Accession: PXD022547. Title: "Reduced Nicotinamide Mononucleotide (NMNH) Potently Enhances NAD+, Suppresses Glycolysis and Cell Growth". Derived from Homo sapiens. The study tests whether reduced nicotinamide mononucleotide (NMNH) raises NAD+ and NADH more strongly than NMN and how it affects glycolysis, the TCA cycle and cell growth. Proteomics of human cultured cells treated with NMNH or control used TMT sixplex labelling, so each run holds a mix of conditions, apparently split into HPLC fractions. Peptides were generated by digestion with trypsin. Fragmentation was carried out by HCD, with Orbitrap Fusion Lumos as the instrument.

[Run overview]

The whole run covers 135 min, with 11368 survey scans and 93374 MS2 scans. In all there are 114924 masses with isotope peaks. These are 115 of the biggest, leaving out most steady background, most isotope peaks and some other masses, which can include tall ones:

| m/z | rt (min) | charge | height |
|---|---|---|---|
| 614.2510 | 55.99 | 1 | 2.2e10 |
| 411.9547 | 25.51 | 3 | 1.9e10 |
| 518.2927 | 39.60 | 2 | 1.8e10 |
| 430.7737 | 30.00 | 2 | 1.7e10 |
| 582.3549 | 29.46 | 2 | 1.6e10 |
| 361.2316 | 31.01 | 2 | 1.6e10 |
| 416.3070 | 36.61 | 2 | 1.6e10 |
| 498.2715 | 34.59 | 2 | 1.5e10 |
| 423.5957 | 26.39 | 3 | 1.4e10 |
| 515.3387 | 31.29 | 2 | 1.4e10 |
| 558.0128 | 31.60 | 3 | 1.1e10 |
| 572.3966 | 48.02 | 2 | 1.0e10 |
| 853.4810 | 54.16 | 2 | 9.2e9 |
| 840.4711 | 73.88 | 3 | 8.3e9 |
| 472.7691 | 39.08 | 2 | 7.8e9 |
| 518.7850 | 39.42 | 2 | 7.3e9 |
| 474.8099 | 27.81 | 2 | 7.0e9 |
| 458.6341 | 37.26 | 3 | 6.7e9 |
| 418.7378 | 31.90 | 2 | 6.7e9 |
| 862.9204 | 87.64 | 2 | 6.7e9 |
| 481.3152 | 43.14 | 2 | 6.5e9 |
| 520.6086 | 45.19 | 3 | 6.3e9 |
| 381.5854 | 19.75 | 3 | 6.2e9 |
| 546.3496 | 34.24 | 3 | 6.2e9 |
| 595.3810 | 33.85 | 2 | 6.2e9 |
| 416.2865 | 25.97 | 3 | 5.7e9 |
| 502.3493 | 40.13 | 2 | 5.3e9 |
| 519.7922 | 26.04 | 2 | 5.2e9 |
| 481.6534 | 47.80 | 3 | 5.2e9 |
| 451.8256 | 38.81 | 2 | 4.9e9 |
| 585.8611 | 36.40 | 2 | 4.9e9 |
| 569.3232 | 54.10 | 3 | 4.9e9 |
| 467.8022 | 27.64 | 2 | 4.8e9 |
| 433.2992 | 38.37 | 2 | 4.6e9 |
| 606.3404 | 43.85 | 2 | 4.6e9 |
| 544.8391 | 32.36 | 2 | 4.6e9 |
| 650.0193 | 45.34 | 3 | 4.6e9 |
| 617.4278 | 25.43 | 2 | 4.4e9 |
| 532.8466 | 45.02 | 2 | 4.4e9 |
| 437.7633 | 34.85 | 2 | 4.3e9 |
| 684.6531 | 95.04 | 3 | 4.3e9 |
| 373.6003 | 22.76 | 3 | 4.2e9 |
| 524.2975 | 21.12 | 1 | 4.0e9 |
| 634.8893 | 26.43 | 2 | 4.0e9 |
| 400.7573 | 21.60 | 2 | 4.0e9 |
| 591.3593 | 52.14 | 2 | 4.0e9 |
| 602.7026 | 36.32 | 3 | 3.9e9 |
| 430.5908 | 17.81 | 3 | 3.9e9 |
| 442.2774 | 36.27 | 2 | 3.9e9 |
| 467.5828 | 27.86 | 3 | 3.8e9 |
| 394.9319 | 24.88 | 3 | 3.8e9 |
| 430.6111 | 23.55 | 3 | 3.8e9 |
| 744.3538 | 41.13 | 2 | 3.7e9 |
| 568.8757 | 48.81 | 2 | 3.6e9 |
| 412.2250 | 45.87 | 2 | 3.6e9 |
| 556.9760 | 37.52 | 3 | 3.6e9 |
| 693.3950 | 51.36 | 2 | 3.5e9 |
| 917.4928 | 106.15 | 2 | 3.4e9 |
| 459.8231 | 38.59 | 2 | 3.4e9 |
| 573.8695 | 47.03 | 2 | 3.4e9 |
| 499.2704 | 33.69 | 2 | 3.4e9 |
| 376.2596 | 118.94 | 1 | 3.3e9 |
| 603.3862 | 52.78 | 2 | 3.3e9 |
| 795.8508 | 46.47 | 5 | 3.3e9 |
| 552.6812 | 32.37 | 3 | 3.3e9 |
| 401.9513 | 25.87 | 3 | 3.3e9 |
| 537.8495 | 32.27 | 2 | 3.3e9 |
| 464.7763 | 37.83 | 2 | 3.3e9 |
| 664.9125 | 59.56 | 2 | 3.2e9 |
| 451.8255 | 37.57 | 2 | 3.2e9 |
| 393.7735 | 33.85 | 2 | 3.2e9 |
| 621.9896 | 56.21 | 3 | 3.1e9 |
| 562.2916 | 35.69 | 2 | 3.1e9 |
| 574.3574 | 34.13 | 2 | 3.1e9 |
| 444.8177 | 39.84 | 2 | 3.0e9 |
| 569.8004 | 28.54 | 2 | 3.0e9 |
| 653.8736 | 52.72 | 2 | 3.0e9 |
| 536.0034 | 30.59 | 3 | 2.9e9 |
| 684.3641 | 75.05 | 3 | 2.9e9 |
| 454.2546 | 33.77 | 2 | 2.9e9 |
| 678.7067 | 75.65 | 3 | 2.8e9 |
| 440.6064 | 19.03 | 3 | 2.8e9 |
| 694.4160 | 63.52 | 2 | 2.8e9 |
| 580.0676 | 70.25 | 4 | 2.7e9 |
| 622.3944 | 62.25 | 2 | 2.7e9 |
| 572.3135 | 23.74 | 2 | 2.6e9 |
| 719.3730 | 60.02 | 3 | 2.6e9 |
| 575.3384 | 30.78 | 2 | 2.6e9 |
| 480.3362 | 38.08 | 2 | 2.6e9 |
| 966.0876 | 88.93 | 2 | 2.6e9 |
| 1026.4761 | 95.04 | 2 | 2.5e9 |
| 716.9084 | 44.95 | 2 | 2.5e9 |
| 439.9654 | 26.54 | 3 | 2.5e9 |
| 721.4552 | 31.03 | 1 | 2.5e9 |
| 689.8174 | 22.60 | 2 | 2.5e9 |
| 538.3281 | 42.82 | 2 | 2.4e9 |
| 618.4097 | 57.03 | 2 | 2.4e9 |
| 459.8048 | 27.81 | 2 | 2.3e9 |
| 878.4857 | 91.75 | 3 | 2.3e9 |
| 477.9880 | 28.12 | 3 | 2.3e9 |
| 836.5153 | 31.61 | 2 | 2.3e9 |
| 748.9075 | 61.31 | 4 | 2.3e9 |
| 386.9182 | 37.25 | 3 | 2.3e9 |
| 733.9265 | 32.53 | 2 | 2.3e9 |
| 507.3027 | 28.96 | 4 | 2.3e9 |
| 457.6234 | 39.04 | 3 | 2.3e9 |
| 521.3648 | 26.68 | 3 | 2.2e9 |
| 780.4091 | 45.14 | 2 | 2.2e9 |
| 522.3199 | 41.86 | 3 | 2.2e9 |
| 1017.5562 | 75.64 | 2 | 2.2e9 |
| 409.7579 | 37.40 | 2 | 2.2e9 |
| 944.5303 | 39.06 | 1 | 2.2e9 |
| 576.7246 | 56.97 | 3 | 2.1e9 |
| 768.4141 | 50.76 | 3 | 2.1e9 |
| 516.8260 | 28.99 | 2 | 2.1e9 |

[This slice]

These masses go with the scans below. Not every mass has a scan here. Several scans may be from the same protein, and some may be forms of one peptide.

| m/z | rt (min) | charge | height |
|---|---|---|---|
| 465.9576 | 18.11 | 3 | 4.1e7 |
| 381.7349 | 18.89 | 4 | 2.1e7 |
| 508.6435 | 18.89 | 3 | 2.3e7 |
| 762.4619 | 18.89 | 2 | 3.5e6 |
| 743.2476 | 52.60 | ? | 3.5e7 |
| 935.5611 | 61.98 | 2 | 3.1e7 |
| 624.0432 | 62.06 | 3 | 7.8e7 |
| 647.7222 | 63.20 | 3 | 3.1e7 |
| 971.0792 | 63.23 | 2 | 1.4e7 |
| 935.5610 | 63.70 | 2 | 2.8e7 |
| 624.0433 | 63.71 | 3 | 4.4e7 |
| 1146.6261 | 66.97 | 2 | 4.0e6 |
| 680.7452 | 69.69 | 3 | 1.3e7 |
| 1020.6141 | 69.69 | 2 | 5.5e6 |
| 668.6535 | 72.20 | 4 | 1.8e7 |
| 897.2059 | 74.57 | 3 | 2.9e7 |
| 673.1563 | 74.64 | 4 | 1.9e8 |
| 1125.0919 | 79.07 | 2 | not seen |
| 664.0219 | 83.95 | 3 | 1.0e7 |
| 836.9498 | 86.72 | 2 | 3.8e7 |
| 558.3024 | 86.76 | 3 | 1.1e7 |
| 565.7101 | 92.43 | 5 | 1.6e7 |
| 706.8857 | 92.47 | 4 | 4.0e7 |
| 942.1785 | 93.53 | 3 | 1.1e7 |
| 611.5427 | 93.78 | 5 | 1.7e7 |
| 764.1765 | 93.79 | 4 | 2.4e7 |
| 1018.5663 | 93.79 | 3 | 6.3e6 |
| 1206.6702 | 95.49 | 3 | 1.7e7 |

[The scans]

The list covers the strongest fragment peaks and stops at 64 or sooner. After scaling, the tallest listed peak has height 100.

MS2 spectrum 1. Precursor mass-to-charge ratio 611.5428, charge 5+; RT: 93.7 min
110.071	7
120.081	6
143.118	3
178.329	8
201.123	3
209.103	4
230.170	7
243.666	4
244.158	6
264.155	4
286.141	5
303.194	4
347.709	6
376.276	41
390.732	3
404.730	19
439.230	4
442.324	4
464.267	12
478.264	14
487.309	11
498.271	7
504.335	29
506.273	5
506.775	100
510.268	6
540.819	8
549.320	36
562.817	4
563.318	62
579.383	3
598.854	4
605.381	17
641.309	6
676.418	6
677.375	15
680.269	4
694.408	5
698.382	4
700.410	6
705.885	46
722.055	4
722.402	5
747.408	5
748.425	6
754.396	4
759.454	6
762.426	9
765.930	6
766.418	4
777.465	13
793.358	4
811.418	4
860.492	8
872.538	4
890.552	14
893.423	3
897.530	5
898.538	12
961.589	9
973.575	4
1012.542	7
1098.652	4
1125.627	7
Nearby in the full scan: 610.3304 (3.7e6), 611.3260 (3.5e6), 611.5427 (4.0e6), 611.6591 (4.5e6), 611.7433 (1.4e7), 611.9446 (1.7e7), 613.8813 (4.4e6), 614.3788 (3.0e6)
Explained peaks:
- y1 +K(tmt), 376.276
- y2 +Q, 504.335
- y3 +T, 605.381
- y3(2+), 303.194
- y4 +A, 676.418
- y5 +T, 777.465
- y6 +I, 890.552
- y7 +A, 961.589
- y8 +H, 1098.652
- y11(2+) +TTV, 700.410
- y12(2+) +M, 765.930
- b2 +(tmt)-VI, 442.324
- b3 +H, 579.383
- b4 +D, 694.408
- b4(2+), 347.709
- b5(2+) +N, 404.730
- b6(2+) +F, 478.264
- b7 +G, 1012.542
- b7(2+), 506.775
- b8 +I, 1125.627
- b8(2+), 563.318
- b10(2+) +VE, 677.375
- b11(2+) +G, 705.885
- b12(2+) +L, 762.426
- b18(3+), 722.055
- y2-NH3, 487.309
- y2-NH3(2+), 244.158
- y5-H2O, 759.454
- y6-H2O, 872.538
- y8-H2O(2+), 540.819
- int TV, 201.123
- int HA, 209.103
- int VEG, 286.141
- int TTVH, 439.230
- immonium H, 110.071
- immonium F, 120.081
- whole tag, 230.170
Sequences that fit:
- (tmt)-VIHDNFGIVEGLMTTVHAITATQK(tmt) (prob. 99%)

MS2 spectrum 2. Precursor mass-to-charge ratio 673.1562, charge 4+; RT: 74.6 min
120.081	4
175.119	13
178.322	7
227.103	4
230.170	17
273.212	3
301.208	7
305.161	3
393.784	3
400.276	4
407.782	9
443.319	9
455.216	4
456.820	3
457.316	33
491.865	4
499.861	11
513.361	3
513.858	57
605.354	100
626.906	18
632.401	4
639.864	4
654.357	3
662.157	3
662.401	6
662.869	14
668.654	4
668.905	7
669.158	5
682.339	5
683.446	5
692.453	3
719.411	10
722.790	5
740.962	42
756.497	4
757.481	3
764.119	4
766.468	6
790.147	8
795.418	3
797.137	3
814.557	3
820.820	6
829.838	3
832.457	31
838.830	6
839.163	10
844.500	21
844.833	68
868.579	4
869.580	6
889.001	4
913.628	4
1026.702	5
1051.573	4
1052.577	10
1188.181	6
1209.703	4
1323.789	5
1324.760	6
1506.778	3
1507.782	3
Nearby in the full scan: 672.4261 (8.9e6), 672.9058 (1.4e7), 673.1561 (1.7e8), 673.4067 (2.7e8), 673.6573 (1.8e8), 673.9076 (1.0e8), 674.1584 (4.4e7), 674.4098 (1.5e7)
Explained peaks:
- y1 +R, 175.119
- y6, 682.339
- y7 +L, 795.418
- y9 +GK(tmt), 1209.703
- y9(2+), 605.354
- y10(2+) +N(deam), 662.869
- y11(2+) +L, 719.411
- y13(2+) +PE, 832.457
- y14(2+) +I, 889.001
- y17(3+) +GK(tmt)V, 764.119
- y18(3+) +V, 797.137
- b1 +(tmt)-A, 301.208
- b2 +V, 400.276
- b4 +GK(tmt), 814.557
- b4(2+), 407.782
- b5 +V, 913.628
- b5(2+), 457.316
- b6 +I, 1026.702
- b6(2+), 513.858
- b8(2+) +PE, 626.906
- b9(2+) +L, 683.446
- b10(2+) +N(deam), 740.962
- b12(3+) +GK(tmt), 632.401
- b15(3+) +LTG, 722.790
- b16(3+) +M, 766.468
- b17(3+) +A, 790.147
- b18(3+) +F, 839.163
- y2-NH3, 305.161
- y10-NH3(2+), 654.357
- a1, 273.212
- parent-H2O(4+), 668.654
- parent-NH3(4+), 668.905
- int PE, 227.103
- int PELN(deam), 455.216
- immonium F, 120.081
- whole tag, 230.170
- parent-NH3(4+) 13C, 669.158
Sequences that fit:
- (tmt)-AVGK(tmt)VIPELN(deam)GK(tmt)LTGMAFR (prob. 99%)

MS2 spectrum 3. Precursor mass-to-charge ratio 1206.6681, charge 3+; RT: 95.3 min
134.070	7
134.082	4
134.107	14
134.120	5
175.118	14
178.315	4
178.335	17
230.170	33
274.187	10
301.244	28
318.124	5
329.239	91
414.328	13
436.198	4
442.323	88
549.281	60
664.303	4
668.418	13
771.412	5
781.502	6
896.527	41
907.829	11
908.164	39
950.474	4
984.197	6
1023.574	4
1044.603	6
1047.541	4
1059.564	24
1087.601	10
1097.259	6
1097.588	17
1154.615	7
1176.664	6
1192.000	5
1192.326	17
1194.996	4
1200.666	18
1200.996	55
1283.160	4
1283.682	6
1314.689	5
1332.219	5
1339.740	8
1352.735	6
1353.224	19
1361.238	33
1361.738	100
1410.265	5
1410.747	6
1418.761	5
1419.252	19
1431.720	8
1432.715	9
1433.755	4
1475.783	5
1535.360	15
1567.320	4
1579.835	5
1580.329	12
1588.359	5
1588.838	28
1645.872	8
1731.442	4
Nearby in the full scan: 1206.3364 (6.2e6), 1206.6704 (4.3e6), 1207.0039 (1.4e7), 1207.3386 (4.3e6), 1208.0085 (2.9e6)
Explained peaks:
- y1 +R, 175.118
- y3 +TC(cam), 436.198
- y4 +L, 549.281
- y5 +D, 664.303
- y13, 1431.720
- y23(2+), 1361.238
- y24(2+) +N(deam), 1418.761
- y27(2+) +PEL, 1588.359
- b1 +(tmt)-V, 329.239
- b2 +I, 442.323
- b4 +PE, 668.418
- b5 +L, 781.502
- b6 +N(deam), 896.527
- y2-NH3, 318.124
- y23-NH3(2+), 1352.735
- y27-NH3(2+), 1579.835
- a1, 301.244
- a2, 414.328
- parent-NH3(3+), 1200.666
- whole tag, 230.170
- parent-NH3(3+) 13C, 1200.996
- y23(2+) 13C, 1361.738
- y24(2+) 13C, 1419.252
- y13 13C, 1432.715
- y27-NH3(2+) 13C, 1580.329
Sequences that fit:
- (tmt)-VIPELN(deam)GK(tmt)LTGMAFRVPTANVSVVDLTC(cam)R via the M+1 peak (prob. 90%)

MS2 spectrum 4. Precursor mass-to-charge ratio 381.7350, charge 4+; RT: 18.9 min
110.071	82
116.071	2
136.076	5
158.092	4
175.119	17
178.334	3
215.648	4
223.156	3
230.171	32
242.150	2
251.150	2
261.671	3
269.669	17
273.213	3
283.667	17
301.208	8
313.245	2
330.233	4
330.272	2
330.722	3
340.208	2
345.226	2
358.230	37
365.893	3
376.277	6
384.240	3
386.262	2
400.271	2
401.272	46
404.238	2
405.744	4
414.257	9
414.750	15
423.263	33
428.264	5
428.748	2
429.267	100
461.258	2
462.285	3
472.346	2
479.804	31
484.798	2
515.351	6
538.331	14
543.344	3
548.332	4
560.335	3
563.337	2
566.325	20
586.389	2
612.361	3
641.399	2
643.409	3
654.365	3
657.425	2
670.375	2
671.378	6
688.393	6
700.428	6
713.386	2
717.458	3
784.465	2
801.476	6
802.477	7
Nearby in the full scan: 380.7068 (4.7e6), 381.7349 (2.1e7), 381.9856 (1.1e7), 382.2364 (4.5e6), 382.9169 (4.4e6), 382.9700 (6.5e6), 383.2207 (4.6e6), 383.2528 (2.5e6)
Explained peaks:
- y1 +R, 175.119
- y4(2+) +GAK(tmt), 330.722
- y5 +G, 717.458
- y6(2+) +Q, 423.263
- y7(2+) +L, 479.804
- y8(2+) +H, 548.332
- y8(3+), 365.893
- y10(2+) +GA, 612.361
- b1 +(tmt)-A, 301.208
- b2 +G, 358.230
- b3 +A, 429.267
- b4 +H, 566.325
- b4(2+), 283.667
- b5(2+) +L, 340.208
- b6(2+) +Q, 404.238
- b8(2+) +GG, 461.258
- y1-NH3, 158.092
- y2-NH3, 515.351
- y3-NH3, 586.389
- y4-NH3, 643.409
- y5-NH3, 700.428
- y6-NH3(2+), 414.750
- a1, 273.213
- a2, 330.233
- a3, 401.272
- a4, 538.331
- int HL-CO, 223.156
- int LQ, 242.150
- int HL, 251.150
- int GGAK(tmt), 543.344
- immonium H, 110.071
- whole tag, 230.171
Sequences that fit:
- (tmt)-AGAHLQGGAK(tmt)R (prob. 99%)

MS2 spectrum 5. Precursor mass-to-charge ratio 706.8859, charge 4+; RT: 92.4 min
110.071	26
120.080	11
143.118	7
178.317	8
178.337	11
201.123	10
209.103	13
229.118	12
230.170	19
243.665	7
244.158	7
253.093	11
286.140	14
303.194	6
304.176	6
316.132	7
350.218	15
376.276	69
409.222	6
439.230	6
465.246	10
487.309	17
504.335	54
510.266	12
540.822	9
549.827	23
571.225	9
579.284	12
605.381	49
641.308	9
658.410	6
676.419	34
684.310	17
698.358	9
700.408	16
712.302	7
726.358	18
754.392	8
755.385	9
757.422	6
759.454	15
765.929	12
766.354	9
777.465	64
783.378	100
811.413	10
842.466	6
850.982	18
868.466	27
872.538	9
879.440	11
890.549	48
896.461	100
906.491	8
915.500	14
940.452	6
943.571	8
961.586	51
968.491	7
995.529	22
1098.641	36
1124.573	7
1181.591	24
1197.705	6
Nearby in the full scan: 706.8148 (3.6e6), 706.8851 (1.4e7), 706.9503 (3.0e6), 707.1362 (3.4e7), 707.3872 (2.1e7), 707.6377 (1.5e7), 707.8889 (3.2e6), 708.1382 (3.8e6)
Compared with scan 1, the neutral mass is about 229.16 Da lighter. Recurring here: scan 1's y3(2+), y4, y5, y6, y7, y8, y11(2+) and y12(2+). Shifted by that mass: that scan's b3 to 350.218, b4 to 465.246, b7 to 783.378, b8 to 896.461.
Explained peaks:
- y1 +K(tmt), 376.276
- y2 +Q, 504.335
- y3 +T, 605.381
- y3(2+), 303.194
- y4 +A, 676.419
- y5 +T, 777.465
- y6 +I, 890.549
- y7 +A, 961.586
- y8 +H, 1098.641
- y8(2+), 549.827
- y9 +V, 1197.705
- y11(2+) +TT, 700.408
- y12(2+) +M, 765.929
- y14(2+) +GL, 850.982
- y15(2+) +E, 915.500
- b3 +VIH, 350.218
- b4 +D, 465.246
- b5 +N, 579.284
- b6 +F, 726.358
- b7 +G, 783.378
- b8 +I, 896.461
- b9 +V, 995.529
- b10 +E, 1124.573
- b11 +G, 1181.591
- y2-NH3, 487.309
- y2-NH3(2+), 244.158
- y4-H2O, 658.410
- y5-H2O, 759.454
- y6-H2O, 872.538
- y7-H2O, 943.571
- y8-H2O(2+), 540.822
- y12-NH3(2+), 757.422
- y14-NH3(2+), 842.466
- y15-H2O(2+), 906.491
- b7-NH3, 766.354
- b8-NH3, 879.440
- a6, 698.358
- a7, 755.385
- a8, 868.466
- int TV, 201.123
- int HA, 209.103
- int VE, 229.118
- int HD, 253.093
- int VEG, 286.140
- int TVHA, 409.222
- int TTVH, 439.230
- immonium H, 110.071
- immonium F, 120.080
- whole tag, 230.170
Sequences that fit:
- VIHDNFGIVEGLMTTVHAITATQK(tmt) (prob. 99%)

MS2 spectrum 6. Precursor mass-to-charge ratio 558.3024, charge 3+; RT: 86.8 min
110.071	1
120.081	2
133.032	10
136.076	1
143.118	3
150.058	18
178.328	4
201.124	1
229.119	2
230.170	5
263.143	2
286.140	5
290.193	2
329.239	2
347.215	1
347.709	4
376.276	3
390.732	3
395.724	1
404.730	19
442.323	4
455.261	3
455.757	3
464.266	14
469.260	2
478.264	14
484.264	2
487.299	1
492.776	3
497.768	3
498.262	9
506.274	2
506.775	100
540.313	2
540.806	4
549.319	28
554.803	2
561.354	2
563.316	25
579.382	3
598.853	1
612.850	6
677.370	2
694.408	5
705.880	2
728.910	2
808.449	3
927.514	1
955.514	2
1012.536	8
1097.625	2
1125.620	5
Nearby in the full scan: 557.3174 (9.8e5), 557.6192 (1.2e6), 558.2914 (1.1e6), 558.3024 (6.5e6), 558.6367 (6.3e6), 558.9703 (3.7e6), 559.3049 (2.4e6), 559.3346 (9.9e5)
Relative to scan 1, the neutral mass is about 1380.79 Da lighter. Recurring here: scan 1's b5(2+), b6(2+), b7, b7(2+), b8, b8(2+), b10(2+) and b11(2+).
Explained peaks:
- y1 +M, 150.058
- y2 +L, 263.143
- b1 +(tmt)-V, 329.239
- b2 +I, 442.323
- b3 +H, 579.382
- b3(2+), 290.193
- b4 +D, 694.408
- b4(2+), 347.709
- b5 +N, 808.449
- b5(2+), 404.730
- b6 +F, 955.514
- b6(2+), 478.264
- b7 +G, 1012.536
- b7(2+), 506.775
- b8 +I, 1125.620
- b8(2+), 563.316
- b9(2+) +V, 612.850
- b10(2+) +E, 677.370
- b11(2+) +G, 705.880
- b5-H2O(2+), 395.724
- b6-H2O(2+), 469.260
- b7-H2O(2+), 497.768
- b7-NH3(2+), 498.262
- b8-NH3(2+), 554.803
- a8, 1097.625
- int VE-CO, 201.124
- int VE, 229.119
- int VEG, 286.140
- immonium H, 110.071
- immonium F, 120.081
- whole tag, 230.170
Sequences that fit:
- (tmt)-VIHDNFGIVEGLM (prob. 99%)

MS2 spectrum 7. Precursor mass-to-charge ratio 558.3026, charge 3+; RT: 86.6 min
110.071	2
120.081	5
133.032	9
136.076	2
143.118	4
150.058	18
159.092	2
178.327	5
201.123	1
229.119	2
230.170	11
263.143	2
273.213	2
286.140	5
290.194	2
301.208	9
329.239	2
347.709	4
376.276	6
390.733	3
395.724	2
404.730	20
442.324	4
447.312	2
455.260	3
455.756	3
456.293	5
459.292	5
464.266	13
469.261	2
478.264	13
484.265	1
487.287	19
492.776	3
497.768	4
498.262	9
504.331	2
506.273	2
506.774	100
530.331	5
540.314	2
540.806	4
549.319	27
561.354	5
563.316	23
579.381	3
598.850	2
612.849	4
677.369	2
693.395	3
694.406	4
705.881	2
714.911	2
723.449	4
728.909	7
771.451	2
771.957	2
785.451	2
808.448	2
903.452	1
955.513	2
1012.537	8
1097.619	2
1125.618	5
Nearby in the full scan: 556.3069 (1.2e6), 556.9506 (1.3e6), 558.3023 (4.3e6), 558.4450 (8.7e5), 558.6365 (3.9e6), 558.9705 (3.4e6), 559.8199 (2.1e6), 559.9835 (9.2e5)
Same precursor as scan 6 and at about the same time. Shared peaks include scan 6's b7(2+), b8, b8(2+), b9(2+), b10(2+), b11(2+), y1 and y2.
Explained peaks:
- y1 +M, 150.058
- y2 +L, 263.143
- b1 +(tmt)-V, 329.239
- b2 +I, 442.324
- b3 +H, 579.381
- b3(2+), 290.194
- b4 +D, 694.406
- b4(2+), 347.709
- b5 +N, 808.448
- b5(2+), 404.730
- b6 +F, 955.513
- b6(2+), 478.264
- b7 +G, 1012.537
- b7(2+), 506.774
- b8 +I, 1125.618
- b8(2+), 563.316
- b9(2+) +V, 612.849
- b10(2+) +E, 677.369
- b11(2+) +G, 705.881
- b5-H2O(2+), 395.724
- b6-H2O(2+), 469.261
- b7-H2O(2+), 497.768
- b7-NH3(2+), 498.262
- int VE-CO, 201.123
- int VE, 229.119
- int VEG, 286.140
- immonium H, 110.071
- immonium F, 120.081
- whole tag, 230.170
Sequences that fit:
- (tmt)-VIHDNFGIVEGLM (prob. 99%)

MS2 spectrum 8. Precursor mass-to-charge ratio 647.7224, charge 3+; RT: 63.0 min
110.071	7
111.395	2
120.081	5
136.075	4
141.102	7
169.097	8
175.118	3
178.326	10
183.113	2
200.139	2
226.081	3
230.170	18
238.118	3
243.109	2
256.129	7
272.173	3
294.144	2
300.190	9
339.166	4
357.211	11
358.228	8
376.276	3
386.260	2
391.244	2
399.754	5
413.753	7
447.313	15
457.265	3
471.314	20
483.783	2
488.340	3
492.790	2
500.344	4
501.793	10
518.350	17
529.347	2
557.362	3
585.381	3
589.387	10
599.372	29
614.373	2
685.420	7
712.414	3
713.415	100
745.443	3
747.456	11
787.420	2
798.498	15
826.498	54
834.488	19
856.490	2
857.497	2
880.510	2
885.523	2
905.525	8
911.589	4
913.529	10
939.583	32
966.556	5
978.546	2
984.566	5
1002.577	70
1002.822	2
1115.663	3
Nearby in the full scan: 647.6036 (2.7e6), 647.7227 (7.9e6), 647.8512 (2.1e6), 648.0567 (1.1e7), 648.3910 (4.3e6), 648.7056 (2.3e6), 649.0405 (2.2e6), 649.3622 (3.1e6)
Explained peaks:
- y2 +K(tmt)A, 447.313
- y3 +A, 518.350
- y4 +A, 589.387
- y6 +TG, 747.456
- y7 +S, 834.488
- y8 +A, 905.525
- y9 +P, 1002.577
- y9(2+), 501.793
- y10 +I, 1115.663
- b2 +(tmt)-GA, 358.228
- b3 +L, 471.314
- b4 +Q, 599.372
- b5 +N, 713.415
- b6 +I, 826.498
- b7 +I, 939.583
- y9-H2O, 984.566
- y9-H2O(2+), 492.790
- a5, 685.420
- a7, 911.589
- int PA-CO, 141.102
- int PA, 169.097
- int PAS-H2O, 238.118
- int QN, 243.109
- int PAS, 256.129
- int GAAK(tmt), 557.362
- whole tag, 230.170
Sequences that fit:
- (tmt)-GALQNIIPASTGAAK(tmt)A (prob. 99%)

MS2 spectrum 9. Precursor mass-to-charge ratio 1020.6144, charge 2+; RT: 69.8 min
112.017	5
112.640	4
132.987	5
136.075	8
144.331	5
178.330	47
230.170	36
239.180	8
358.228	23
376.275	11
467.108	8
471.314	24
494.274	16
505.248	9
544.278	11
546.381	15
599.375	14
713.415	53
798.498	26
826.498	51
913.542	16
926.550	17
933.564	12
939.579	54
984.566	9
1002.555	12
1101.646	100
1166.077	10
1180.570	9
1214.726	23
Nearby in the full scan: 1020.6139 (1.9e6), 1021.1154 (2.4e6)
Relative to scan 8, the neutral mass is about 99.07 Da heavier. Recurring here: scan 8's b2, b3, b4, b5, b6 and b7. Moved by the same mass: scan 8's y2 to 546.381 (y3 here), y7 to 933.564 (y8 here), y9 to 1101.646 (y10 here), y10 to 1214.726 (y11 here).
Explained peaks:
- y3 +K(tmt)AV, 546.381
- y8, 933.564
- y10 +PA, 1101.646
- y11 +I, 1214.726
- b2 +(tmt)-GA, 358.228
- b3 +L, 471.314
- b4 +Q, 599.375
- b5 +N, 713.415
- b6 +I, 826.498
- b7 +I, 939.579
- b15(2+), 926.550
- a6, 798.498
- whole tag, 230.170
Sequences that fit:
- (tmt)-GALQNIIPASTGAAK(tmt)AV (prob. 99%)

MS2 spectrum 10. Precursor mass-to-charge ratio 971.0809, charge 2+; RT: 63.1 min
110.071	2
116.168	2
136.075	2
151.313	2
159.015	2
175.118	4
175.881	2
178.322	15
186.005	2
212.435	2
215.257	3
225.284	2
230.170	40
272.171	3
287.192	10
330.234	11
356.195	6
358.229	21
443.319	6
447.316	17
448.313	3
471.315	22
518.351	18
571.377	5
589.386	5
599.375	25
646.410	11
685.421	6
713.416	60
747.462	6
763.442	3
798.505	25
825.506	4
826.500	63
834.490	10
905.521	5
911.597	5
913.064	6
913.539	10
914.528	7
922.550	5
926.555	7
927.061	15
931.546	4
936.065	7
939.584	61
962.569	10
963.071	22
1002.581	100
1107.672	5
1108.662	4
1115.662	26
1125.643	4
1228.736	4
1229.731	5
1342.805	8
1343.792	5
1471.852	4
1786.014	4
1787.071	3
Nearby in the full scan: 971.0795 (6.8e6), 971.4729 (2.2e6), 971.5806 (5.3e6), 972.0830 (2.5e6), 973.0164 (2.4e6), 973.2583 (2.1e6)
Same neutral mass as scan 8, at another charge and at about the same time. Recurring here: that scan's y2, y3, y4, y6, y7, y8, y9 and y10.
Explained peaks:
- y2 +K(tmt)A, 447.316
- y3 +A, 518.351
- y4 +A, 589.386
- y5 +G, 646.410
- y6 +T, 747.462
- y7 +S, 834.490
- y8 +A, 905.521
- y9 +P, 1002.581
- y10 +I, 1115.662
- y11 +I, 1228.736
- y12 +N, 1342.805
- b1 +(tmt)-G, 287.192
- b2 +A, 358.229
- b3 +L, 471.315
- b4 +Q, 599.375
- b5 +N, 713.416
- b6 +I, 826.500
- b7 +I, 939.584
- b9 +PA, 1107.672
- b15(2+), 926.555
- y4-H2O, 571.377
- b7-NH3, 922.550
- a2, 330.234
- a3, 443.319
- a5, 685.421
- a6, 798.505
- parent-NH3(2+), 962.569
- int LQN, 356.195
- whole tag, 230.170
- b15(2+) 13C, 927.061
- parent-NH3(2+) 13C, 963.071
- y11 13C, 1229.731
Sequences that fit:
- (tmt)-GALQNIIPASTGAAK(tmt)A (prob. 99%)

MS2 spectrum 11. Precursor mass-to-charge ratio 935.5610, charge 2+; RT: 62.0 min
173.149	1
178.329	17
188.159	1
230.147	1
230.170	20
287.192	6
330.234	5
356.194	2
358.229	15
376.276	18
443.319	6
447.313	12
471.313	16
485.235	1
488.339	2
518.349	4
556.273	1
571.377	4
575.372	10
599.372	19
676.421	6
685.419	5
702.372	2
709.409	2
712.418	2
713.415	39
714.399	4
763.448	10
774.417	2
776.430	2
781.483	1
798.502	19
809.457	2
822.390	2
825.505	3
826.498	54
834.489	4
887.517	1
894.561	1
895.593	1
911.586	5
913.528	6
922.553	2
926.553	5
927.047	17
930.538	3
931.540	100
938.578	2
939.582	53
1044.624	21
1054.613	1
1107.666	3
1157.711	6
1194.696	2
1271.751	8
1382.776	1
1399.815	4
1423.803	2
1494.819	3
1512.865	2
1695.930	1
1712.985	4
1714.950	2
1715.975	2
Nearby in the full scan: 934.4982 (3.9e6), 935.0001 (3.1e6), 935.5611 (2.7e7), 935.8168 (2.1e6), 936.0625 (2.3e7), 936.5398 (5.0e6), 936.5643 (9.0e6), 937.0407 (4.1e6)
Relative to scan 8, this peptide measures about 71.04 Da lighter. Shared peaks include scan 8's b2, b3, b4, b5, b6 and b7. Shifted by that mass: scan 8's y2 to 376.276 (y1 here), y3 to 447.313 (y2 here), y4 to 518.349 (y3 here), y6 to 676.421 (y5 here), y7 to 763.448 (y6 here).
Explained peaks:
- y1 +K(tmt), 376.276
- y2 +A, 447.313
- y3 +A, 518.349
- y4 +G, 575.372
- y5 +T, 676.421
- y6 +S, 763.448
- y7 +A, 834.489
- y8 +P, 931.540
- y9 +I, 1044.624
- y10 +I, 1157.711
- y11 +N, 1271.751
- y12 +Q, 1399.815
- b1 +(tmt)-G, 287.192
- b2 +A, 358.229
- b3 +L, 471.313
- b4 +Q, 599.372
- b5 +N, 713.415
- b6 +I, 826.498
- b7 +I, 939.582
- b9 +PA, 1107.666
- b10 +S, 1194.696
- b13 +TGA, 1423.803
- y8-H2O, 913.528
- y12-NH3, 1382.776
- b7-NH3, 922.553
- a2, 330.234
- a3, 443.319
- a4, 571.377
- a5, 685.419
- a6, 798.502
- a7, 911.586
- parent-H2O(2+), 926.553
- parent-NH3(2+), 927.047
- int LQN, 356.194
- int PASTGA, 485.235
- whole tag, 230.170
Sequences that fit:
- (tmt)-GALQNIIPASTGAAK(tmt) (prob. 99%)

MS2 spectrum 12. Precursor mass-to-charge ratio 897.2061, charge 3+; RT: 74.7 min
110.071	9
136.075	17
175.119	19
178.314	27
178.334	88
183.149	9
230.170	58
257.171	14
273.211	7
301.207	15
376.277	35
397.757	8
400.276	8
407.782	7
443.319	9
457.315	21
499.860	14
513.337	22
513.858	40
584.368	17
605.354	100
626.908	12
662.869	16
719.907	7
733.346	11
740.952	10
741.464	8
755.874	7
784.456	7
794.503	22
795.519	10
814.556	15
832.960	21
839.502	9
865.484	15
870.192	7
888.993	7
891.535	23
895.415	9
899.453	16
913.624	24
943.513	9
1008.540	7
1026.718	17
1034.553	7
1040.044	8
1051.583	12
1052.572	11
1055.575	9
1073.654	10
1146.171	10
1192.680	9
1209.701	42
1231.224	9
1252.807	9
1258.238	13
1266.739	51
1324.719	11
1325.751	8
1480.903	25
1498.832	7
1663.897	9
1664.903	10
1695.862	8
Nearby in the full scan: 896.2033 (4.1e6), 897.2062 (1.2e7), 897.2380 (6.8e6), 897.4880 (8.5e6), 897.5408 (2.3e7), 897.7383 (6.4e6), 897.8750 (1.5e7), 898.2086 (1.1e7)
Same neutral mass as scan 2, in a different charge state and at about the same time. Recurring here: that scan's b6(2+), b8(2+), b10(2+), y1, y9, y9(2+), y10(2+) and y14(2+).
Explained peaks:
- y1 +R, 175.119
- y9, 1209.701
- y9(2+), 605.354
- y10 +N(deam), 1324.719
- y10(2+), 662.869
- y13 +PEL, 1663.897
- y14(2+) +I, 888.993
- b1 +(tmt)-A, 301.207
- b2 +V, 400.276
- b4 +GK(tmt), 814.556
- b4(2+), 407.782
- b5 +V, 913.624
- b5(2+), 457.315
- b6 +I, 1026.718
- b6(2+), 513.858
- b8 +PE, 1252.807
- b8(2+), 626.908
- b10 +LN(deam), 1480.903
- b10(2+), 740.952
- b18(2+), 1258.238
- y9-NH3, 1192.680
- a1, 273.211
- parent-NH3(3+), 891.535
- whole tag, 230.170
- y13 13C, 1664.903
Sequences that fit:
- (tmt)-AVGK(tmt)VIPELN(deam)GK(tmt)LTGMAFR (prob. 99%)

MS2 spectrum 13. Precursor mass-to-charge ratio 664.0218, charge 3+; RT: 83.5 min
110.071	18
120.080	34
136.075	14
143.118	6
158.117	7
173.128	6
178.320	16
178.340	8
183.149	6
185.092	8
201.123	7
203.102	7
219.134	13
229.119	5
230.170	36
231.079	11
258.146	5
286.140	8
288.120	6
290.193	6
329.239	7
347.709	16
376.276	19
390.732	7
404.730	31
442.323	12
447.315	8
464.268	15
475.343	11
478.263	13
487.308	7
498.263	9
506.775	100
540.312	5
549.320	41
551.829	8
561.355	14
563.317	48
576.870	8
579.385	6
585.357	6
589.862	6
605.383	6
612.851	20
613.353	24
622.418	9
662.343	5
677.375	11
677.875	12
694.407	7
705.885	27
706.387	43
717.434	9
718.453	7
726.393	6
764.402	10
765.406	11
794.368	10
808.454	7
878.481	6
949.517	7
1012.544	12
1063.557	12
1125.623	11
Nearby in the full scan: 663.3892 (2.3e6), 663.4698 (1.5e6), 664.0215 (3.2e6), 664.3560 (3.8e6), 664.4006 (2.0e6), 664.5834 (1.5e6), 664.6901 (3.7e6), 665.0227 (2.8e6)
Compared with scan 7, the neutral mass is about 317.16 Da heavier. Shared peaks include scan 7's b6(2+), b7, b7(2+), b8, b8(2+), b9(2+), b10(2+) and b11(2+).
Explained peaks:
- y2 +TV, 219.134
- b1 +(tmt)-V, 329.239
- b2 +I, 442.323
- b3 +H, 579.385
- b3(2+), 290.193
- b4 +D, 694.407
- b4(2+), 347.709
- b5 +N, 808.454
- b5(2+), 404.730
- b6(2+) +F, 478.263
- b7 +G, 1012.544
- b7(2+), 506.775
- b8 +I, 1125.623
- b8(2+), 563.317
- b9(2+) +V, 612.851
- b10(2+) +E, 677.375
- b11(2+) +G, 705.885
- y2-H2O, 201.123
- b7-NH3(2+), 498.263
- int TT-H2O, 185.092
- int TT, 203.102
- int VE, 229.119
- int VEG, 286.140
- immonium H, 110.071
- immonium F, 120.080
- whole tag, 230.170
- b9(2+) 13C, 613.353
- b10(2+) 13C, 677.875
- b11(2+) 13C, 706.387
Sequences that fit:
- (tmt)-VIHDNFGIVEGLM(ox)TTV (prob. 99%)

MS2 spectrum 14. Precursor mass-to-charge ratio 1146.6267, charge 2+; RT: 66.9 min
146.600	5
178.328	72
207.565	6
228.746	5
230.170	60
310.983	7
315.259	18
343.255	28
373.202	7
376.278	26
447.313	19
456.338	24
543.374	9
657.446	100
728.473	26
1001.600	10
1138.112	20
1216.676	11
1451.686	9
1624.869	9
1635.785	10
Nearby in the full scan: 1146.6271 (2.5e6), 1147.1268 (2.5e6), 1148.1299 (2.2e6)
Explained peaks:
- y1 +K(tmt), 376.278
- y2 +A, 447.313
- y4 +PL, 657.446
- y5 +A, 728.473
- y7 +C(cam)L, 1001.600
- y9 +TN, 1216.676
- b1 +(tmt)-I, 343.255
- b2 +I, 456.338
- b3 +S, 543.374
- b11, 1451.686
- b13 +LA, 1635.785
- a1, 315.259
- parent-NH3(2+), 1138.112
- whole tag, 230.170
Sequences that fit:
- (tmt)-IISNASC(cam)TTNC(cam)LAPLAK(tmt) (prob. 99%)

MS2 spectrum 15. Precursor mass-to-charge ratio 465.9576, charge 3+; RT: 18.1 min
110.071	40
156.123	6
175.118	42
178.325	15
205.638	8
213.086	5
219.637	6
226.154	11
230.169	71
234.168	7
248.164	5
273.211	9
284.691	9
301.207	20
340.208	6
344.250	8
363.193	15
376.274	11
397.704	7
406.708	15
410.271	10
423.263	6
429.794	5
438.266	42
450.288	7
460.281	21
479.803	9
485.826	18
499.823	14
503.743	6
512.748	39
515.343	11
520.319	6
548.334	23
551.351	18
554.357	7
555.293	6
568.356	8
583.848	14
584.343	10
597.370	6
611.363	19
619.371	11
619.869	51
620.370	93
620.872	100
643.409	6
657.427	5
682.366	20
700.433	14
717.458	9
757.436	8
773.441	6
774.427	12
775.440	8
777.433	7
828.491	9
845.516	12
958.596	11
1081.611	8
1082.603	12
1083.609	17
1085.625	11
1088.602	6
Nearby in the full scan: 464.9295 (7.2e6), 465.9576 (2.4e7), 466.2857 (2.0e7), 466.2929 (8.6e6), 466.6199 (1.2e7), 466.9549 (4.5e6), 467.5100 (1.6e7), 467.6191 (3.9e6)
Against scan 4, this peptide measures about 128.06 Da lighter. Recurring here: that scan's b1, y1, y5, y6(2+), y7(2+) and y8(2+). Moved by the same mass, divided by the ion's charge: that scan's b4 to 438.266 (b2 here), b4(2+) to 219.637 (b2(2+) here), b6(2+) to 340.208 (b4(2+) here).
Explained peaks:
- y1 +R, 175.118
- y5, 717.458
- y6 +Q, 845.516
- y6(2+), 423.263
- y7 +L, 958.596
- y7(2+), 479.803
- y8(2+) +H, 548.334
- b1 +(tmt)-A, 301.207
- b2 +H, 438.266
- b2(2+), 219.637
- b3 +L, 551.351
- b4(2+) +Q, 340.208
- y4-NH3, 643.409
- y5-NH3, 700.433
- y6-NH3, 828.491
- b6-H2O, 775.440
- a1, 273.211
- a2, 410.271
- parent-NH3(3+), 460.281
- immonium H, 110.071
- whole tag, 230.169
Sequences that fit:
- (tmt)-AHLQGGAK(tmt)R (prob. 98%)

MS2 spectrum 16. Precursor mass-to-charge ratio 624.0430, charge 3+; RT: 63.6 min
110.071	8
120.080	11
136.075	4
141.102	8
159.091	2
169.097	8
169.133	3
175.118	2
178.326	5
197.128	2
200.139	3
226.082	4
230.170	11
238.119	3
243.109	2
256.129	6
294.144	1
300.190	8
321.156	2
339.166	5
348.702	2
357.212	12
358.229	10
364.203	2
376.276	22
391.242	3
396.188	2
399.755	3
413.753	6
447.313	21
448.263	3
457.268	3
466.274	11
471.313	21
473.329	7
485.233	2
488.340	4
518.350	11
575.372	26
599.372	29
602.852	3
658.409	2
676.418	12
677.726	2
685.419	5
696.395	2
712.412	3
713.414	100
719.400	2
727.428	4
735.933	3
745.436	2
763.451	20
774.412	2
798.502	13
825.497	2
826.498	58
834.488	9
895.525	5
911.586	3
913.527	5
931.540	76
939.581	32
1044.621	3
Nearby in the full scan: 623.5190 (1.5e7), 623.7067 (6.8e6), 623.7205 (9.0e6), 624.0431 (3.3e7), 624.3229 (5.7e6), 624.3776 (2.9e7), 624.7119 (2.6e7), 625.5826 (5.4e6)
Same neutral mass as scan 11, in a different charge state, but 2 min later. Shared peaks include scan 11's y2, y3, y4, y5, y6, y7, y8 and y9.
Explained peaks:
- y1 +K(tmt), 376.276
- y2 +A, 447.313
- y3 +A, 518.350
- y4 +G, 575.372
- y5 +T, 676.418
- y6 +S, 763.451
- y7 +A, 834.488
- y8 +P, 931.540
- y8(2+), 466.274
- y9 +I, 1044.621
- b2 +(tmt)-GA, 358.229
- b3 +L, 471.313
- b4 +Q, 599.372
- b5 +N, 713.414
- b6 +I, 826.498
- b7 +I, 939.581
- y5-H2O, 658.409
- y6-H2O, 745.436
- y8-H2O, 913.527
- y8-H2O(2+), 457.268
- a5, 685.419
- a6, 798.502
- a7, 911.586
- int PA-CO, 141.102
- int PA, 169.097
- int PAS-H2O, 238.119
- int QN, 243.109
- int PAS, 256.129
- int PASTGA, 485.233
- whole tag, 230.170
Sequences that fit:
- (tmt)-GALQNIIPASTGAAK(tmt) (prob. 99%)

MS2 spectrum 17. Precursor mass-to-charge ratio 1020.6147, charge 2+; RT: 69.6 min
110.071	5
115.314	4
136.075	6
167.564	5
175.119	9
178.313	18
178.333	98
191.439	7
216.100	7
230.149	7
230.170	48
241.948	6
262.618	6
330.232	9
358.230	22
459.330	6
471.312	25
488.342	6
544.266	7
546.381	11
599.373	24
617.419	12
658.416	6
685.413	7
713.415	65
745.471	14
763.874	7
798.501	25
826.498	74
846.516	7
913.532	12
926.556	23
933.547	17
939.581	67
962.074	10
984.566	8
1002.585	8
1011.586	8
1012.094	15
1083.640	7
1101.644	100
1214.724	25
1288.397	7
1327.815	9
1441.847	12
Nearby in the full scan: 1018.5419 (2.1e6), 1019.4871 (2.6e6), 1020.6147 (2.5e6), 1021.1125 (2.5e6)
Same precursor as scan 9 and at about the same time. The peaks in common include that scan's b4, b5, b6, b7, b15(2+), y3, y10 and y11.
Explained peaks:
- y3 +K(tmt)AV, 546.381
- y4 +A, 617.419
- y6 +GA, 745.471
- y7 +T, 846.516
- y10 +PAS, 1101.644
- y11 +I, 1214.724
- y12 +I, 1327.815
- y13 +N, 1441.847
- b2 +(tmt)-GA, 358.230
- b3 +L, 471.312
- b4 +Q, 599.373
- b5 +N, 713.415
- b6 +I, 826.498
- b7 +I, 939.581
- b15(2+), 926.556
- b16(2+) +A, 962.074
- y10-H2O, 1083.640
- a2, 330.232
- a6, 798.501
- parent-NH3(2+), 1012.094
- whole tag, 230.170
Sequences that fit:
- (tmt)-GALQNIIPASTGAAK(tmt)AV (prob. 99%)

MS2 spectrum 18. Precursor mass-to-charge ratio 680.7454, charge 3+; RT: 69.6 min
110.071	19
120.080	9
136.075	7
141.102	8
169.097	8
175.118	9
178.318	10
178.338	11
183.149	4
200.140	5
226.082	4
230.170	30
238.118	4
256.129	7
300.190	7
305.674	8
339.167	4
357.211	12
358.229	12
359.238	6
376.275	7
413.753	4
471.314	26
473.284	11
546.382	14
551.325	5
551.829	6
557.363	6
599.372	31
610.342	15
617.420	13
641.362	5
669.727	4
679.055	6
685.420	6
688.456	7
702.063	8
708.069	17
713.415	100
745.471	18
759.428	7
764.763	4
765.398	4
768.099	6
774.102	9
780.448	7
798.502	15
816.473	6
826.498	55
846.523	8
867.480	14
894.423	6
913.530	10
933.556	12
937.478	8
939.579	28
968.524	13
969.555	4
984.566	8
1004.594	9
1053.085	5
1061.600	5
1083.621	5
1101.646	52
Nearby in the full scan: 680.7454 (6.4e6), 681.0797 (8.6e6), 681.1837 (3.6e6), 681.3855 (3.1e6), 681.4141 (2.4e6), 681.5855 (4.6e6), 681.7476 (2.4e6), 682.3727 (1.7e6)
The same neutral mass as scan 9, in a different charge state and at about the same time. Recurring here: that scan's b3, b4, b5, b6, b7, y3, y8 and y10.
Explained peaks:
- y3 +K(tmt)AV, 546.382
- y4 +A, 617.420
- y5 +A, 688.456
- y6 +G, 745.471
- y7 +T, 846.523
- y8 +S, 933.556
- y9 +A, 1004.594
- y10 +P, 1101.646
- y10(2+), 551.325
- b2 +(tmt)-GA, 358.229
- b3 +L, 471.314
- b4 +Q, 599.372
- b5 +N, 713.415
- b6 +I, 826.498
- b7 +I, 939.579
- a5, 685.420
- a6, 798.502
- int PA-CO, 141.102
- int PA, 169.097
- int PAS-H2O, 238.118
- int PAS, 256.129
- int GAAK(tmt), 557.363
- whole tag, 230.170
- y10(2+) 13C, 551.829
Sequences that fit:
- (tmt)-GALQNIIPASTGAAK(tmt)AV (prob. 99%)

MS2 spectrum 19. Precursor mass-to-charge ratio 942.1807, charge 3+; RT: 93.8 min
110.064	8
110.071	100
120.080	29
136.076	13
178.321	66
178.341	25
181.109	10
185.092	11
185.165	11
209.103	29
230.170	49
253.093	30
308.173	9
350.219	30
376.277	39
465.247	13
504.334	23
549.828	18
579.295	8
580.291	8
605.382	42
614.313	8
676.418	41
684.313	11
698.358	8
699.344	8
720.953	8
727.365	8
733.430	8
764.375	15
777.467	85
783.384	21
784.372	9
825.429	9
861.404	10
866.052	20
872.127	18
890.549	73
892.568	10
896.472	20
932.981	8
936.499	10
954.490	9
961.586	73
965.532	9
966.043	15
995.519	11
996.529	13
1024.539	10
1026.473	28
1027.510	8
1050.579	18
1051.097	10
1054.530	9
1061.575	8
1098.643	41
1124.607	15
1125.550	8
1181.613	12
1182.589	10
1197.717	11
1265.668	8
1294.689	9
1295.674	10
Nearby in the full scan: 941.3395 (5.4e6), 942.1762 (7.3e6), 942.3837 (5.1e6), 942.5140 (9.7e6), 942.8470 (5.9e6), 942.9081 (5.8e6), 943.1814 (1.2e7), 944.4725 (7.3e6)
The same neutral mass as scan 5, in a different charge state. Recurring here: that scan's y3, y4, y5, y6, y7, y8, y8(2+) and y9.
Explained peaks:
- y1 +K(tmt), 376.277
- y2 +Q, 504.334
- y3 +T, 605.382
- y4 +A, 676.418
- y5 +T, 777.467
- y6 +I, 890.549
- y7 +A, 961.586
- y8 +H, 1098.643
- y8(2+), 549.828
- y9 +V, 1197.717
- b3 +VIH, 350.219
- b4 +D, 465.247
- b5 +N, 579.295
- b7 +FG, 783.384
- b8 +I, 896.472
- b9 +V, 995.519
- b11 +EG, 1181.613
- b12 +L, 1294.689
- b19(2+), 1024.539
- a2, 185.165
- parent-NH3(3+), 936.499
- int HA-CO, 181.109
- int HA, 209.103
- int HD, 253.093
- int VHA, 308.173
- immonium H, 110.071
- immonium F, 120.080
- whole tag, 230.170
- b9 13C, 996.529
Sequences that fit:
- VIHDNFGIVEGLMTTVHAITATQK(tmt) (prob. 99%)

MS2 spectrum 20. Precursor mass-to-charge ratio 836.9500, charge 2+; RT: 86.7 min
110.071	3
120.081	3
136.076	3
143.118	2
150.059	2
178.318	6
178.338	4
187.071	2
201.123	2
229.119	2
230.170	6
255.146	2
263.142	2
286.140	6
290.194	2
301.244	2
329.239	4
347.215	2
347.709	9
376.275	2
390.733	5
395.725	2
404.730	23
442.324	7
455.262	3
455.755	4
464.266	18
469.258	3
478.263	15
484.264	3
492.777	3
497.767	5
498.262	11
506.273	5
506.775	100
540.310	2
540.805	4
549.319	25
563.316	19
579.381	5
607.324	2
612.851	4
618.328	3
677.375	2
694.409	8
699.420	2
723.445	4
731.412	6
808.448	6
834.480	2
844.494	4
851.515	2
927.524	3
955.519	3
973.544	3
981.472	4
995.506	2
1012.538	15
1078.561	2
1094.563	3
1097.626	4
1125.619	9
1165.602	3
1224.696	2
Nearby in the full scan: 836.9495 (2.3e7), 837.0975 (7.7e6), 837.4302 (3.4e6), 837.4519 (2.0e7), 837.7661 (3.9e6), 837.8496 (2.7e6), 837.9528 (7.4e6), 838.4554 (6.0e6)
The same neutral mass as scan 6, in a different charge state and at about the same time. Recurring here: that scan's b7, b7(2+), b8, b8(2+), b9(2+), b10(2+), y1 and y2.
Explained peaks:
- y1 +M, 150.059
- y2 +L, 263.142
- b1 +(tmt)-V, 329.239
- b2 +I, 442.324
- b3 +H, 579.381
- b4 +D, 694.409
- b5 +N, 808.448
- b6 +F, 955.519
- b6(2+), 478.263
- b7 +G, 1012.538
- b7(2+), 506.775
- b8 +I, 1125.619
- b8(2+), 563.316
- b9 +V, 1224.696
- b9(2+), 612.851
- b10(2+) +E, 677.375
- b6-H2O(2+), 469.258
- b7-NH3, 995.506
- b7-H2O(2+), 497.767
- b7-NH3(2+), 498.262
- a1, 301.244
- a6, 927.524
- a8, 1097.626
- int EG, 187.071
- int VE-CO, 201.123
- int VE, 229.119
- int VEG, 286.140
- immonium H, 110.071
- immonium F, 120.081
- whole tag, 230.170
Sequences that fit:
- (tmt)-VIHDNFGIVEGLM (prob. 99%)

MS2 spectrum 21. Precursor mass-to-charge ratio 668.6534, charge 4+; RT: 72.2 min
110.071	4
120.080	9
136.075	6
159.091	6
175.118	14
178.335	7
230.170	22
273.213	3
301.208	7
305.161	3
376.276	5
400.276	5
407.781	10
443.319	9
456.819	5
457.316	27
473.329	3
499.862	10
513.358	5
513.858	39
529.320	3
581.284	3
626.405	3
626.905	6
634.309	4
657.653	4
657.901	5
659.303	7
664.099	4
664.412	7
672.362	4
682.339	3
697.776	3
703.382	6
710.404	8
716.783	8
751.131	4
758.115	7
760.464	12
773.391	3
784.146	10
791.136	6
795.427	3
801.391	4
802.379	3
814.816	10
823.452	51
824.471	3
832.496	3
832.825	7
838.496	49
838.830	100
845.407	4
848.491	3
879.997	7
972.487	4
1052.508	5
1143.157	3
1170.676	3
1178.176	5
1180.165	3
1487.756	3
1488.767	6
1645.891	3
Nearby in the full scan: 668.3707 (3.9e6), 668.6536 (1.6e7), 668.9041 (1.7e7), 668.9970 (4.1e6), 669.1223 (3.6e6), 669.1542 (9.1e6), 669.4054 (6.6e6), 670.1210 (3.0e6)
Against scan 2, the neutral mass is about 18.01 Da lighter. Recurring here: that scan's b2, b4(2+), b5(2+), b6(2+), b8(2+), y1, y6 and y7. Moved by the same mass, divided by the ion's charge: that scan's b12(3+) to 626.405, b15(3+) to 716.783, b17(3+) to 784.146, y11(2+) to 710.404, y13(2+) to 823.452.
Explained peaks:
- y1 +R, 175.118
- y5, 581.284
- y6 +T, 682.339
- y7 +L, 795.427
- y11(2+), 710.404
- y13 +PE, 1645.891
- y13(2+), 823.452
- y14(2+) +I, 879.997
- y17(3+) +GK(tmt)V, 758.115
- y18(3+) +V, 791.136
- b1 +(tmt)-A, 301.208
- b2 +V, 400.276
- b4(2+) +GK(tmt), 407.781
- b5(2+) +V, 457.316
- b6(2+) +I, 513.858
- b8(2+) +PE, 626.905
- b11(2+) +LN(-nh3)G, 760.464
- b12(3+) +K(tmt), 626.405
- b13(3+) +L, 664.099
- b14(3+) +T, 697.776
- b15(3+) +G, 716.783
- b17(3+) +MA, 784.146
- y2-NH3, 305.161
- a1, 273.213
- immonium F, 120.080
- whole tag, 230.170
Sequences that fit:
- (tmt)-AVGK(tmt)VIPELN(-nh3)GK(tmt)LTGMAFR (prob. 70%)

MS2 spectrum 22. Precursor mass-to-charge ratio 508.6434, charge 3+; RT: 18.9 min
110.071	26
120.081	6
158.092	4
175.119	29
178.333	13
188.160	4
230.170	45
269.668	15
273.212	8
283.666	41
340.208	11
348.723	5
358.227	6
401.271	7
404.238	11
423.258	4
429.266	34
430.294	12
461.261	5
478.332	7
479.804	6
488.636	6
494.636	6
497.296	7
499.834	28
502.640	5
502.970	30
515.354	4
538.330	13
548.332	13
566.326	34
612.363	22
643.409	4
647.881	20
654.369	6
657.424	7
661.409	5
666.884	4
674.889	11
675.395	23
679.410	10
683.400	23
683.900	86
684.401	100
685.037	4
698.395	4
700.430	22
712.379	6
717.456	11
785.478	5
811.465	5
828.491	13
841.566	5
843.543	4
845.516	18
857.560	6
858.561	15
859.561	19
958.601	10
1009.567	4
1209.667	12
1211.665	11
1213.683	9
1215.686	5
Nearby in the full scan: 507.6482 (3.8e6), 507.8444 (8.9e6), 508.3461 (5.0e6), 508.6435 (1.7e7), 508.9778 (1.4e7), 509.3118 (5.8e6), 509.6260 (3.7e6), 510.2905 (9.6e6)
The same neutral mass as scan 4, at another charge and at about the same time. The peaks in common include that scan's b6(2+), b8(2+), y1, y5, y6(2+), y7(2+), y8(2+) and y10(2+).
Explained peaks:
- y1 +R, 175.119
- y5, 717.456
- y6 +Q, 845.516
- y6(2+), 423.258
- y7 +L, 958.601
- y7(2+), 479.804
- y8(2+) +H, 548.332
- y10(2+) +GA, 612.363
- b2 +(tmt)-AG, 358.227
- b3 +A, 429.266
- b4 +H, 566.326
- b4(2+), 283.666
- b5 +L, 679.410
- b5(2+), 340.208
- b6(2+) +Q, 404.238
- b8(2+) +GG, 461.261
- y1-NH3, 158.092
- y2-NH3, 515.354
- y4-NH3, 643.409
- y5-NH3, 700.430
- y6-NH3, 828.491
- a1, 273.212
- a3, 401.271
- a4, 538.330
- parent-H2O(3+), 502.640
- parent-NH3(3+), 502.970
- immonium H, 110.071
- whole tag, 230.170
Sequences that fit:
- (tmt)-AGAHLQGGAK(tmt)R (prob. 99%)

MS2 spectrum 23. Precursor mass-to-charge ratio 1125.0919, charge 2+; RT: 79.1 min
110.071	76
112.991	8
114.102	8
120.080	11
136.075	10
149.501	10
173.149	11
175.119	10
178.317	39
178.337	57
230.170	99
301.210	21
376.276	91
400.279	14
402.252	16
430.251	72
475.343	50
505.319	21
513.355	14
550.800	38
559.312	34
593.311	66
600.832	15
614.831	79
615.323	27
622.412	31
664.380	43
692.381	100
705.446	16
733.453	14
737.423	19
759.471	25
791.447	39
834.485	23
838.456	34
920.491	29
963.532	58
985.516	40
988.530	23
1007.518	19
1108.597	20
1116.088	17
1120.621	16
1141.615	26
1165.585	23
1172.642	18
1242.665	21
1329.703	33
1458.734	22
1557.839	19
Explained peaks:
- y1 +K(tmt), 376.276
- y2 +E, 505.319
- y5 +TTM, 838.456
- y6 +F, 985.516
- y8 +GV, 1141.615
- y9 +T, 1242.665
- y10 +S, 1329.703
- y11 +E, 1458.734
- b1 +(tmt)-A, 301.210
- b2 +E, 430.251
- b3 +Y, 593.311
- b4 +V, 692.381
- b5 +V, 791.447
- b6 +E, 920.491
- b7 +S, 1007.518
- b9 +TG, 1165.585
- a2, 402.252
- parent-H2O(2+), 1116.088
- immonium F, 120.080
- immonium Y, 136.075
- whole tag, 230.170
Sequences that fit:
- (tmt)-AEYVVESTGVFTTMEK(tmt) (prob. 99%)

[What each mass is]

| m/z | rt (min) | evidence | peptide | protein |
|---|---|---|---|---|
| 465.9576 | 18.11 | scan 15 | (tmt)-AHLQGGAK(tmt)R | GAPDH |
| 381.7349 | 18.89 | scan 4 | (tmt)-AGAHLQGGAK(tmt)R | GAPDH |
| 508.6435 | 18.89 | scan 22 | (tmt)-AGAHLQGGAK(tmt)R | GAPDH |
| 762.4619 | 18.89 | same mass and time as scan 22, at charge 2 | (tmt)-AGAHLQGGAK(tmt)R | GAPDH |
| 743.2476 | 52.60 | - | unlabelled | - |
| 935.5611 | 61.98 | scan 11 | (tmt)-GALQNIIPASTGAAK(tmt) | GAPDH |
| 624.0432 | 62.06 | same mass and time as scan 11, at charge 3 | (tmt)-GALQNIIPASTGAAK(tmt) | GAPDH |
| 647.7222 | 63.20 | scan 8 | (tmt)-GALQNIIPASTGAAK(tmt)A | GAPDH |
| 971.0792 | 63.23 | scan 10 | (tmt)-GALQNIIPASTGAAK(tmt)A | GAPDH |
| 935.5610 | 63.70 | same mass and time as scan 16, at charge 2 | (tmt)-GALQNIIPASTGAAK(tmt) | GAPDH |
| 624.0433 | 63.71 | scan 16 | (tmt)-GALQNIIPASTGAAK(tmt) | GAPDH |
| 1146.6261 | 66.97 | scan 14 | (tmt)-IISNASC(cam)TTNC(cam)LAPLAK(tmt) | GAPDH |
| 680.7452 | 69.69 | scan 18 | (tmt)-GALQNIIPASTGAAK(tmt)AV | GAPDH |
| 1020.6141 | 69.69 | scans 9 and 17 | (tmt)-GALQNIIPASTGAAK(tmt)AV | GAPDH |
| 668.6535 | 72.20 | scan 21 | (tmt)-AVGK(tmt)VIPELN(-nh3)GK(tmt)LTGMAFR (uncertain) | GAPDH, if the peptide is right |
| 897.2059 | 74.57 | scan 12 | (tmt)-AVGK(tmt)VIPELN(deam)GK(tmt)LTGMAFR | GAPDH |
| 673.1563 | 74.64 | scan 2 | (tmt)-AVGK(tmt)VIPELN(deam)GK(tmt)LTGMAFR | GAPDH |
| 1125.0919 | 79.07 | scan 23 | (tmt)-AEYVVESTGVFTTMEK(tmt) | GAPDH |
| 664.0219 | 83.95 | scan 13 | (tmt)-VIHDNFGIVEGLM(ox)TTV | GAPDH |
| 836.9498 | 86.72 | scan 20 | (tmt)-VIHDNFGIVEGLM | GAPDH |
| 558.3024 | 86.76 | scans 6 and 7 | (tmt)-VIHDNFGIVEGLM | GAPDH |
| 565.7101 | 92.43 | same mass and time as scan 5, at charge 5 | VIHDNFGIVEGLMTTVHAITATQK(tmt) | GAPDH |
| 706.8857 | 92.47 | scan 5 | VIHDNFGIVEGLMTTVHAITATQK(tmt) | GAPDH |
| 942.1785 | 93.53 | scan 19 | VIHDNFGIVEGLMTTVHAITATQK(tmt) | GAPDH |
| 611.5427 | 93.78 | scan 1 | (tmt)-VIHDNFGIVEGLMTTVHAITATQK(tmt) | GAPDH |
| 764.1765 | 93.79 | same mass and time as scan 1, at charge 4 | (tmt)-VIHDNFGIVEGLMTTVHAITATQK(tmt) | GAPDH |
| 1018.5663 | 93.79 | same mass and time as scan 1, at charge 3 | (tmt)-VIHDNFGIVEGLMTTVHAITATQK(tmt) | GAPDH |
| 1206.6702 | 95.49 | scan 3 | (tmt)-VIPELN(deam)GK(tmt)LTGMAFRVPTANVSVVDLTC(cam)R via the M+1 peak | GAPDH |

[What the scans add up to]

- Scans 1, 2, 3, 4, 5, 6, 7, 8, 9, 10, 11, 12, 13, 14, 15, 16, 17, 18, 19, 20, 22 and 23: 12 peptides of Glyceraldehyde-3-phosphate dehydrogenase (GAPDH, P04406). These scans cover residues 92-118, 146-186 and 201-248 of its 335 residues. Scan 21 may belong here too.